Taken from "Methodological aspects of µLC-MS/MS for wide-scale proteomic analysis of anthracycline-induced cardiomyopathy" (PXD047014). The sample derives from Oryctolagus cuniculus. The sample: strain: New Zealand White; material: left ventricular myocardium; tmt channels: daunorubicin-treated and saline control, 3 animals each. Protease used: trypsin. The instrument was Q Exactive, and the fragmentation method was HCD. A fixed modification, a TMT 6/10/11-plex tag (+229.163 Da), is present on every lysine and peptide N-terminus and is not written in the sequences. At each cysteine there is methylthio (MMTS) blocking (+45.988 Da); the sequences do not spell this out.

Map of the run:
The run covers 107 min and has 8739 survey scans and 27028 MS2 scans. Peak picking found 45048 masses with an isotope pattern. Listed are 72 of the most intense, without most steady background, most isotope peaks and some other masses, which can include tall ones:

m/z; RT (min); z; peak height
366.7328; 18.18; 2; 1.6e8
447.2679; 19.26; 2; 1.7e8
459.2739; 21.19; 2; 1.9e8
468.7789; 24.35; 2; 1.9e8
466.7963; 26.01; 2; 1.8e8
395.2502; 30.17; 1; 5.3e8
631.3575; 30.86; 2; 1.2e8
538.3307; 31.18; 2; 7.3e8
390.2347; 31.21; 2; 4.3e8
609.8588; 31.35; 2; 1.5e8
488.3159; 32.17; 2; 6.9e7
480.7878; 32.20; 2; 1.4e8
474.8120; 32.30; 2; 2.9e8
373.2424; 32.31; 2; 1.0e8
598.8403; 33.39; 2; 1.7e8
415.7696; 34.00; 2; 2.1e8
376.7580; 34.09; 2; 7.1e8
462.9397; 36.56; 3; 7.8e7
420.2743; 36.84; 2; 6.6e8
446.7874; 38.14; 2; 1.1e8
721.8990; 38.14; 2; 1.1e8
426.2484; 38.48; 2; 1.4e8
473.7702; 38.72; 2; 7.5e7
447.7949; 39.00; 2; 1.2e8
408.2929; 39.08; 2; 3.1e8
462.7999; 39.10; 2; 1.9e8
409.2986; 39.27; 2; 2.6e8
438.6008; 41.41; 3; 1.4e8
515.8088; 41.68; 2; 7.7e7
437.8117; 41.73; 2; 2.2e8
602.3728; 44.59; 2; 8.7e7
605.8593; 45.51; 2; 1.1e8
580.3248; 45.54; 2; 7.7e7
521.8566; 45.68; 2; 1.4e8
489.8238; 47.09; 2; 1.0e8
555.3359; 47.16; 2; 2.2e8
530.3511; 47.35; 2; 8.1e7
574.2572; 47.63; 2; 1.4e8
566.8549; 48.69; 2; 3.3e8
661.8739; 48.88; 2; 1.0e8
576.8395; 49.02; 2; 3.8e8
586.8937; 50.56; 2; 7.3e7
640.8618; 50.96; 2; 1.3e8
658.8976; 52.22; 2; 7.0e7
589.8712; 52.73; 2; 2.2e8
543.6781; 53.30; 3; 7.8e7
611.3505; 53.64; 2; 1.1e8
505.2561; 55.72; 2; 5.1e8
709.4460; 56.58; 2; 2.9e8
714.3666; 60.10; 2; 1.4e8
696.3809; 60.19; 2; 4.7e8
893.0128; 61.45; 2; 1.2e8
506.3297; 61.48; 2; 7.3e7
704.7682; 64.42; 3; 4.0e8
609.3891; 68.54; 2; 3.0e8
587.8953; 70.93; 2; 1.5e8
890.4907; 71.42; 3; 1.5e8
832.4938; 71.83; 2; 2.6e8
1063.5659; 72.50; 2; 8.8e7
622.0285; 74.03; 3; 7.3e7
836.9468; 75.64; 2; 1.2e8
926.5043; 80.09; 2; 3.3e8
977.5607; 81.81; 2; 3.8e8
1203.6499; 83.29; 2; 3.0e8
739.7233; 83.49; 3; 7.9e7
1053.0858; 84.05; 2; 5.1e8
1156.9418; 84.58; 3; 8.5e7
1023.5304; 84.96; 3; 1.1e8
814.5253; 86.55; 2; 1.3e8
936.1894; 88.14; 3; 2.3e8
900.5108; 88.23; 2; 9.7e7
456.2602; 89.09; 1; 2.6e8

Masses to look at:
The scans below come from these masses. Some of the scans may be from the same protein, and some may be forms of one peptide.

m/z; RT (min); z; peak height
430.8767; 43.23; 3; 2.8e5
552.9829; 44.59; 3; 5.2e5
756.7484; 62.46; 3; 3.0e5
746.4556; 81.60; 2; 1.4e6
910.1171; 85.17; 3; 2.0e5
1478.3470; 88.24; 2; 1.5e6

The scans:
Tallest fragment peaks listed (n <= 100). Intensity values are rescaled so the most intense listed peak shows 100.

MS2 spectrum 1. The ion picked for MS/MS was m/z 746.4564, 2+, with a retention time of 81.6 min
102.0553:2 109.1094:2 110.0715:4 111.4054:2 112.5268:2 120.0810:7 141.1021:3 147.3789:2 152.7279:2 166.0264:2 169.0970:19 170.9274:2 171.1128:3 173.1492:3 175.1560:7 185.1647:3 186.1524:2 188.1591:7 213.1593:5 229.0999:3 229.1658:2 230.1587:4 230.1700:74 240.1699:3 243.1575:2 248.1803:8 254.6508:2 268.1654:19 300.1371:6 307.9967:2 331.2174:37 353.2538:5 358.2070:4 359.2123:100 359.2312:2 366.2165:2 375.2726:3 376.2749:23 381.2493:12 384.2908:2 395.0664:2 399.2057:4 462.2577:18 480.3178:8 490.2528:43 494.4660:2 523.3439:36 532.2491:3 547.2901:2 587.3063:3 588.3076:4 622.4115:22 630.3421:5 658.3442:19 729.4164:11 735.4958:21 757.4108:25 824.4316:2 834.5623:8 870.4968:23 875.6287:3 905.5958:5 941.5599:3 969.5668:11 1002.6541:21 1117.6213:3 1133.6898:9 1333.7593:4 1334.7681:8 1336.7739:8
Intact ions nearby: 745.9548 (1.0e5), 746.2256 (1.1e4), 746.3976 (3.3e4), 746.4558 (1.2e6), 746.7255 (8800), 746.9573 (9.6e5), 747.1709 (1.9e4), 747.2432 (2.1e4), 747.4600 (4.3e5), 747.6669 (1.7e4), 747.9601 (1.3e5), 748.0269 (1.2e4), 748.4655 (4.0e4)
Identified fragments:
m/z 376.2749: y1 +K
m/z 523.3439: y2 +F
m/z 622.4115: y3 +V
m/z 735.4958: y4 +L
m/z 834.5623: y5 +V
m/z 905.5958: y6 +A
m/z 1002.6541: y7 +P
m/z 1133.6898: y8 +M
m/z 359.2123: b1 +E
m/z 490.2528: b2 +M
m/z 587.3063: b3 +P
m/z 658.3442: b4 +A
m/z 757.4108: b5 +V
m/z 870.4968: b6 +L
m/z 969.5668: b7 +V
m/z 331.2174: a1
m/z 462.2577: a2
m/z 729.4164: a5
m/z 141.1021: internal-PA-CO
m/z 169.0970: internal-PA
m/z 171.1128: internal-AV
m/z 185.1647: internal-VL-CO
m/z 213.1593: internal-VL
m/z 229.0999: internal-MP
m/z 268.1654: internal-PAV
m/z 300.1371: internal-MPA
m/z 381.2493: internal-PAVL
m/z 399.2057: internal-MPAV
m/z 480.3178: internal-PAVLV
m/z 102.0553: imm E
m/z 120.0810: imm F
m/z 230.1700: intact tag
Likeliest peptide: EMPAVLVFK, probability 99%
Protein: Protein disulfide-isomerase TMX3 (G1SMZ8)

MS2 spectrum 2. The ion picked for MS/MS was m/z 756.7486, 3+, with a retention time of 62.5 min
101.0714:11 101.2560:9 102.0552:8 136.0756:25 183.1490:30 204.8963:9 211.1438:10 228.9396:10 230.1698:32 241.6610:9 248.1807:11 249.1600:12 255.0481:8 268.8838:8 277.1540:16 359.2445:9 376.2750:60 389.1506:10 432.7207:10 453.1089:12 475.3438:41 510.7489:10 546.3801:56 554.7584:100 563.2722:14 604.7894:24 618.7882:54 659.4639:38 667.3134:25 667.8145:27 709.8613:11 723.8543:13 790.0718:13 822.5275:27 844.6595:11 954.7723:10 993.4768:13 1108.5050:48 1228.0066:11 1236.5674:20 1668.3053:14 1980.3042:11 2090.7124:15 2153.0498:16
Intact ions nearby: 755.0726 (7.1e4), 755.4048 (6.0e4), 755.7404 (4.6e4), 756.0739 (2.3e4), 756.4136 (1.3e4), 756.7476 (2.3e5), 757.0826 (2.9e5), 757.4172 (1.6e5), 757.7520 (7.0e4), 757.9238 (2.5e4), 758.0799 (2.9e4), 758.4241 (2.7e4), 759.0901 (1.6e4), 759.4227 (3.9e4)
Identified fragments:
m/z 376.2750: y1 +K
m/z 475.3438: y2 +V
m/z 546.3801: y3 +A
m/z 659.4639: y4 +L
m/z 822.5275: y5 +Y
m/z 432.7207: b5 2+
m/z 993.4768: b6 +E
m/z 1108.5050: b7 +D
m/z 554.7584: b7 2+
m/z 1236.5674: b8 +Q
m/z 618.7882: b8 2+
m/z 667.3134: b9 2+ +P
m/z 723.8543: b10 2+ +I
m/z 359.2445: y1-NH3
m/z 183.1490: internal-PI-CO
m/z 211.1438: internal-PI
m/z 249.1600: internal-IY-CO
m/z 277.1540: internal-IY
m/z 101.0714: imm Q
m/z 102.0552: imm E
m/z 136.0756: imm Y
m/z 230.1698: intact tag
m/z 667.8145: b9 2+ iso1
Likeliest peptide: YRGEEEDQPIYLAVK, probability 99%
Protein: Neudesin (NENF, G1T006)

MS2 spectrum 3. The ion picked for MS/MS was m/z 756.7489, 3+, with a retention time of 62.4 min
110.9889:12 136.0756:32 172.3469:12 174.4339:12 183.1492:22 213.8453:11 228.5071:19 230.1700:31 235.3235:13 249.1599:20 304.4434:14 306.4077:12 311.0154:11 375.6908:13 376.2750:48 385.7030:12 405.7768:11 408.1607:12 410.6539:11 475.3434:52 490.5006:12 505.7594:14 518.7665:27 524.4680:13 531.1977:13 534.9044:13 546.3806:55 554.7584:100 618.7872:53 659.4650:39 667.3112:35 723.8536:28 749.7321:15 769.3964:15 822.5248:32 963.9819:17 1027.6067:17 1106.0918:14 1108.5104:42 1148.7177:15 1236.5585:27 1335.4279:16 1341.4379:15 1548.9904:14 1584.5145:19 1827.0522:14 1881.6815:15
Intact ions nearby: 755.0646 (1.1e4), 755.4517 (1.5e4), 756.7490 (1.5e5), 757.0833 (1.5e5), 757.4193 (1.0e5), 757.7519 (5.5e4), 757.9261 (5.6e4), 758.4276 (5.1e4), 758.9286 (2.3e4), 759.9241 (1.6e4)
The same precursor as scan 2 and at about the same time. Recurring here: that scan's b8 2+, b9 2+, b10 2+, y1, y2, y3, y4 and y5.
Identified fragments:
m/z 376.2750: y1 +K
m/z 475.3434: y2 +V
m/z 546.3806: y3 +A
m/z 659.4650: y4 +L
m/z 822.5248: y5 +Y
m/z 1108.5104: b7
m/z 554.7584: b7 2+
m/z 1236.5585: b8 +Q
m/z 618.7872: b8 2+
m/z 667.3112: b9 2+ +P
m/z 723.8536: b10 2+ +I
m/z 136.0756: imm Y
m/z 230.1700: intact tag
Likeliest peptide: YRGEEEDQPIYLAVK, probability 99%
Protein: Neudesin (NENF, G1T006)

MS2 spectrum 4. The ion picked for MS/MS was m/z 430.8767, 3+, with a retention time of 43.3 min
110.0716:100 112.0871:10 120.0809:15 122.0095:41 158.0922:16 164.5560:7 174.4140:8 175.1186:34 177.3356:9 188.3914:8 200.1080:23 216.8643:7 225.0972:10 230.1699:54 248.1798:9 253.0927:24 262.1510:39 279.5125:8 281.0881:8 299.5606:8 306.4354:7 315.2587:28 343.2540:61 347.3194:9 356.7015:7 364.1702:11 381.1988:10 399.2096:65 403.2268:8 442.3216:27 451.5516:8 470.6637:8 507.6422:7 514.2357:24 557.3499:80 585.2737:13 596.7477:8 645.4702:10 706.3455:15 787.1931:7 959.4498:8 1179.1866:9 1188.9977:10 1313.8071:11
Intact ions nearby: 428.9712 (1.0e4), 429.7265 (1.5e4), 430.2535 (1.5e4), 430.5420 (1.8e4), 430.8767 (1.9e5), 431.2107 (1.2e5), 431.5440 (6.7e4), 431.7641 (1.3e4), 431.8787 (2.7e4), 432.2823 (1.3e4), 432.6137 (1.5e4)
Identified fragments:
m/z 175.1186: y1 +R
m/z 262.1510: y2 +S
m/z 399.2096: y3 +H
m/z 200.1080: y3 2+
m/z 514.2357: y4 +D
m/z 585.2737: y5 +A
m/z 343.2540: b1 +L
m/z 442.3216: b2 +V
m/z 557.3499: b3 +D
m/z 706.3455: b4 +C
m/z 158.0922: y1-NH3
m/z 381.1988: y3-H2O
m/z 315.2587: a1
m/z 225.0972: internal-HS
m/z 253.0927: internal-DH
m/z 110.0716: imm H
m/z 112.0871: imm R-NH3
m/z 230.1699: intact tag
Likeliest peptide: LVDCADHSR, probability 99%
Protein: small monomeric GTPase (SAR1A, G1SM05)

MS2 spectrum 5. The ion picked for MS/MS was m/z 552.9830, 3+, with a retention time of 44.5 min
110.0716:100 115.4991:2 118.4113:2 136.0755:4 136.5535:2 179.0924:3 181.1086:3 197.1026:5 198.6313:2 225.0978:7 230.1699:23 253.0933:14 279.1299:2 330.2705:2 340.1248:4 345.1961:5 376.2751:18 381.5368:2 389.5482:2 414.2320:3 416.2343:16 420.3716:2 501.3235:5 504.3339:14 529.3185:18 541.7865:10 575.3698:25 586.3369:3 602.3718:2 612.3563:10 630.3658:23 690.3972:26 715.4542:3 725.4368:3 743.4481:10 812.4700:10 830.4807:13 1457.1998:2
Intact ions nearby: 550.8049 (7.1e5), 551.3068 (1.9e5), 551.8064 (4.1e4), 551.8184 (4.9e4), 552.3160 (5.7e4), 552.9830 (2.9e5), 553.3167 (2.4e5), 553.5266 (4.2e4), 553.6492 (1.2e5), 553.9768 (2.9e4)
Identified fragments:
m/z 376.2751: y1 +K
m/z 504.3339: y2 +Q
m/z 575.3698: y3 +A
m/z 690.3972: y4 +D
m/z 414.2320: y5 2+ +H
m/z 345.1961: b1 +D
m/z 416.2343: b2 +A
m/z 529.3185: b3 +L
m/z 630.3658: b4 +T
m/z 743.4481: b5 +L
m/z 830.4807: b6 +S
m/z 541.7865: b8 2+ +HD
m/z 612.3563: b4-H2O
m/z 725.4368: b5-H2O
m/z 812.4700: b6-H2O
m/z 501.3235: a3
m/z 602.3718: a4
m/z 715.4542: a5
m/z 197.1026: internal-SH-CO
m/z 225.0978: internal-SH
m/z 253.0933: internal-HD
m/z 340.1248: internal-SHD
m/z 110.0716: imm H
m/z 230.1699: intact tag
Likeliest peptide: DALTLSHDAQK, probability 99%
Protein: Transmembrane protein 177 (TMEM177, G1TRC1)

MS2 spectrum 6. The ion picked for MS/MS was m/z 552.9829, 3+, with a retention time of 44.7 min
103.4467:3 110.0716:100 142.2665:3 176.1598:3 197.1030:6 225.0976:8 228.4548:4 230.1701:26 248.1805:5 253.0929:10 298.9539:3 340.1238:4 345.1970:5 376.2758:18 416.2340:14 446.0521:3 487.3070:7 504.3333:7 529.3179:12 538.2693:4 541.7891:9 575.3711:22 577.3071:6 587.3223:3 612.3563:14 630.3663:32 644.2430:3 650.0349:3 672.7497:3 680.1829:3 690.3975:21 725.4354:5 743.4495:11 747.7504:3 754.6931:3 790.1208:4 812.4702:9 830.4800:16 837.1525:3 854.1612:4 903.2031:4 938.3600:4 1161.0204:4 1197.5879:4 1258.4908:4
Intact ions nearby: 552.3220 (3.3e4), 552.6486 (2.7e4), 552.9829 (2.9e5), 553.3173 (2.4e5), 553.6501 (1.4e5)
The same precursor as scan 5 and at about the same time. The peaks in common include scan 5's b4, b5, b6, b8 2+, y1, y2, y3 and y4.
Identified fragments:
m/z 376.2758: y1 +K
m/z 504.3333: y2 +Q
m/z 575.3711: y3 +A
m/z 690.3975: y4 +D
m/z 345.1970: b1 +D
m/z 416.2340: b2 +A
m/z 529.3179: b3 +L
m/z 630.3663: b4 +T
m/z 743.4495: b5 +L
m/z 830.4800: b6 +S
m/z 541.7891: b8 2+ +HD
m/z 577.3071: b9 2+ +A
m/z 487.3070: y2-NH3
m/z 612.3563: b4-H2O
m/z 725.4354: b5-H2O
m/z 812.4702: b6-H2O
m/z 197.1030: internal-SH-CO
m/z 225.0976: internal-SH
m/z 253.0929: internal-HD
m/z 340.1238: internal-SHD
m/z 110.0716: imm H
m/z 230.1701: intact tag
Likeliest peptide: DALTLSHDAQK, probability 99%
Protein: Transmembrane protein 177 (TMEM177, G1TRC1)

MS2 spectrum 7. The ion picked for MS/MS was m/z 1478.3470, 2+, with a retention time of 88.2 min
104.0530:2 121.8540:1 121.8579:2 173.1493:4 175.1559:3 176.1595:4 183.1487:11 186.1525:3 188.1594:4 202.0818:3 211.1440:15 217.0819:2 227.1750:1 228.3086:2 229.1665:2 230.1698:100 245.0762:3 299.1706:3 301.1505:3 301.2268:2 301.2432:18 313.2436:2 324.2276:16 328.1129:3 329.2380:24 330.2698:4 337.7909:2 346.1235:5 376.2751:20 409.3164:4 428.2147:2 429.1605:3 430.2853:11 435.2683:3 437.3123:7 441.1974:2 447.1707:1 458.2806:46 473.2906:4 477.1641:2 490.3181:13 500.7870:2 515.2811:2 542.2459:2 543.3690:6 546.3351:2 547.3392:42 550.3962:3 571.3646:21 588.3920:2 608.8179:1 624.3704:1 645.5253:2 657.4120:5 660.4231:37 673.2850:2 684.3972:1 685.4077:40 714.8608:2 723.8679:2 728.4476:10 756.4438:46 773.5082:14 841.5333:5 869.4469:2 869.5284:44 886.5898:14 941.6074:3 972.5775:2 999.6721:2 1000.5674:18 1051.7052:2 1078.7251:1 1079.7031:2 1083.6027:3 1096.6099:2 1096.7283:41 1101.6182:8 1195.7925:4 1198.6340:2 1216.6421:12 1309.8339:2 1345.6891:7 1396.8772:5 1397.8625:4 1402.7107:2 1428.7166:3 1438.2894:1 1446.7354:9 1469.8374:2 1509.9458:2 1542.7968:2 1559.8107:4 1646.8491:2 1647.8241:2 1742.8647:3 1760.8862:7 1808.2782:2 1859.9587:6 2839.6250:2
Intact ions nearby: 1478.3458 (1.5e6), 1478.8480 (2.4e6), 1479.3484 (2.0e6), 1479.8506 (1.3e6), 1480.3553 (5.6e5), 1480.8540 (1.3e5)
Identified fragments:
m/z 376.2751: y1 +K
m/z 490.3181: y2 +N
m/z 547.3392: y3 +G
m/z 660.4231: y4 +L
m/z 773.5082: y5 +I
m/z 886.5898: y6 +L
m/z 999.6721: y7 +I
m/z 1096.7283: y8 +P
m/z 1195.7925: y9 +V
m/z 1309.8339: y10 +N
m/z 1396.8772: y11 +S
m/z 1509.9458: y12 +I
m/z 329.2380: b1 +V
m/z 458.2806: b2 +E
m/z 571.3646: b3 +L
m/z 685.4077: b4 +N
m/z 756.4438: b5 +A
m/z 869.5284: b6 +L
m/z 1000.5674: b7 +M
m/z 1101.6182: b8 +T
m/z 1216.6421: b9 +D
m/z 1345.6891: b10 +E
m/z 1446.7354: b11 +T
m/z 1559.8107: b12 +I
m/z 1646.8491: b13 +S
m/z 1760.8862: b14 +N
m/z 1859.9587: b15 +V
m/z 473.2906: y2-NH3
m/z 1079.7031: y8-NH3
m/z 1083.6027: b8-H2O
m/z 1198.6340: b9-H2O
m/z 1428.7166: b11-H2O
m/z 1542.7968: b12-NH3
m/z 301.2432: a1
m/z 430.2853: a2
m/z 543.3690: a3
m/z 657.4120: a4
m/z 728.4476: a5
m/z 841.5333: a6
m/z 972.5775: a7
m/z 1469.8374: precursor-NH3 2+
m/z 183.1487: internal-PI-CO
m/z 202.0818: internal-SN
m/z 211.1440: internal-PI
m/z 217.0819: internal-TD
m/z 227.1750: internal-IL
m/z 245.0762: internal-DE
m/z 299.1706: internal-LNA
m/z 301.1505: internal-SNV
m/z 324.2276: internal-PIL
m/z 328.1129: internal-TDE-H2O
m/z 346.1235: internal-TDE
m/z 428.2147: internal-ELNA
m/z 437.3123: internal-PILI
m/z 447.1707: internal-TDET
m/z 477.1641: internal-MTDE
m/z 550.3962: internal-PILIL
m/z 104.0530: imm M
m/z 230.1698: intact tag
Likeliest peptide: VELNALMTDETISNVPILILGNK, probability 99%
Protein: small monomeric GTPase (SAR1A, G1SM05)

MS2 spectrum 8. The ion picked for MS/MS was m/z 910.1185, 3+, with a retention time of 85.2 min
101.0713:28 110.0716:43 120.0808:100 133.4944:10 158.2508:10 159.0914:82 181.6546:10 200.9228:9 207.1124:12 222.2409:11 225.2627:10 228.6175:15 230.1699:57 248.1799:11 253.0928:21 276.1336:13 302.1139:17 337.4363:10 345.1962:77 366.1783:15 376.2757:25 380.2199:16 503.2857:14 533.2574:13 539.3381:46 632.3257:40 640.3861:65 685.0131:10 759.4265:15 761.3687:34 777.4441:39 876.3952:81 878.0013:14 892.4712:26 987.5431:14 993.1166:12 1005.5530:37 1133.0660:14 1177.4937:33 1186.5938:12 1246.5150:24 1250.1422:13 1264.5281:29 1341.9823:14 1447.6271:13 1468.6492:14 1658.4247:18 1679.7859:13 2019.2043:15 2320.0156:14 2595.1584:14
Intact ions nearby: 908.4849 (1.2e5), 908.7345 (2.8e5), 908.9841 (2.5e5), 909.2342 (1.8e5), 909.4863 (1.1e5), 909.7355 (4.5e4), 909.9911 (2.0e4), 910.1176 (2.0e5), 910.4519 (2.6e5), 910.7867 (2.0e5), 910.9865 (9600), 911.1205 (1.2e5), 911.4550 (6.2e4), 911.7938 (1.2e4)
Identified fragments:
m/z 376.2757: y1 +K
m/z 539.3381: y2 +Y
m/z 640.3861: y3 +T
m/z 777.4441: y4 +H
m/z 892.4712: y5 +D
m/z 1005.5530: y6 +L
m/z 503.2857: y6 2+
m/z 345.1962: b1 +N[Deamidated]
m/z 533.2574: b3 +GM
m/z 632.3257: b4 +V
m/z 761.3687: b5 +E
m/z 876.3952: b6 +D
m/z 1177.4937: b8 +WD
m/z 1264.5281: b9 +S
m/z 759.4265: y4-H2O
m/z 380.2199: y4-H2O 2+
m/z 987.5431: y6-H2O
m/z 1246.5150: b9-H2O
m/z 253.0928: internal-DH
m/z 276.1336: internal-FQ
m/z 302.1139: internal-DW
m/z 366.1783: internal-LDH
m/z 101.0713: imm Q
m/z 110.0716: imm H
m/z 120.0808: imm F
m/z 159.0914: imm W
m/z 230.1699: intact tag
Likeliest peptide: N[Deamidated]GMVEDWDSFQAILDHTYK, probability 99%
Protein: Actin-like protein 6A (ACTL6A, G1TEN1)

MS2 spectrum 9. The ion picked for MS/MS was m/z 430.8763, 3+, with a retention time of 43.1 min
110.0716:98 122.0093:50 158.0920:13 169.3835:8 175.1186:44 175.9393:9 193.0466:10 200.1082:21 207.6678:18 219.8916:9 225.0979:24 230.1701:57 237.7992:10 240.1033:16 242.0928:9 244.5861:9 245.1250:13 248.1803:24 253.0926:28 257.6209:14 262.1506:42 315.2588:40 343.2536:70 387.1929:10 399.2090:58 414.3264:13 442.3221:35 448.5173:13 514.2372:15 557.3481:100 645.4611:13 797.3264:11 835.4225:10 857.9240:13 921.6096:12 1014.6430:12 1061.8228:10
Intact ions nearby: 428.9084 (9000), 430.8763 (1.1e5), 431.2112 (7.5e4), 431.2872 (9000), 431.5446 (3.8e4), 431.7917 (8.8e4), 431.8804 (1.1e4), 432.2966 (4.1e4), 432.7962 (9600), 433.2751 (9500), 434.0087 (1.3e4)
The same precursor as scan 4 and at about the same time. The peaks in common include scan 4's b1, b2, b3, y1, y2, y3, y3 2+ and y4.
Identified fragments:
m/z 175.1186: y1 +R
m/z 262.1506: y2 +S
m/z 399.2090: y3 +H
m/z 200.1082: y3 2+
m/z 514.2372: y4 +D
m/z 257.6209: y4 2+
m/z 343.2536: b1 +L
m/z 442.3221: b2 +V
m/z 557.3481: b3 +D
m/z 158.0920: y1-NH3
m/z 245.1250: y2-NH3
m/z 315.2588: a1
m/z 414.3264: a2
m/z 225.0979: internal-HS
m/z 253.0926: internal-DH
m/z 110.0716: imm H
m/z 230.1701: intact tag
Likeliest peptide: LVDCADHSR, probability 99%
Protein: small monomeric GTPase (SAR1A, G1SM05)

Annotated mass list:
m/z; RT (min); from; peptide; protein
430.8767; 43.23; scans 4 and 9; LVDCADHSR; SAR1A
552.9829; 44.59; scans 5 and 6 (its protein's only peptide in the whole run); DALTLSHDAQK; TMEM177 (rests on one peptide)
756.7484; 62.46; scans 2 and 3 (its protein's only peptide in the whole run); YRGEEEDQPIYLAVK; NENF (rests on one peptide)
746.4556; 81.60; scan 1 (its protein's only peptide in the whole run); EMPAVLVFK; Protein disulfide-isomerase TMX3 (G1SMZ8) (rests on one peptide)
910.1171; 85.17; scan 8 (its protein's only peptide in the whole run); N[Deamidated]GMVEDWDSFQAILDHTYK; ACTL6A (rests on one peptide)
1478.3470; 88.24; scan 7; VELNALMTDETISNVPILILGNK; SAR1A

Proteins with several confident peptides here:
- Scans 4, 7 and 9: 2 peptides of small monomeric GTPase (SAR1A, G1SM05). These scans cover residues 99-107 and 113-135 of its 198 residues.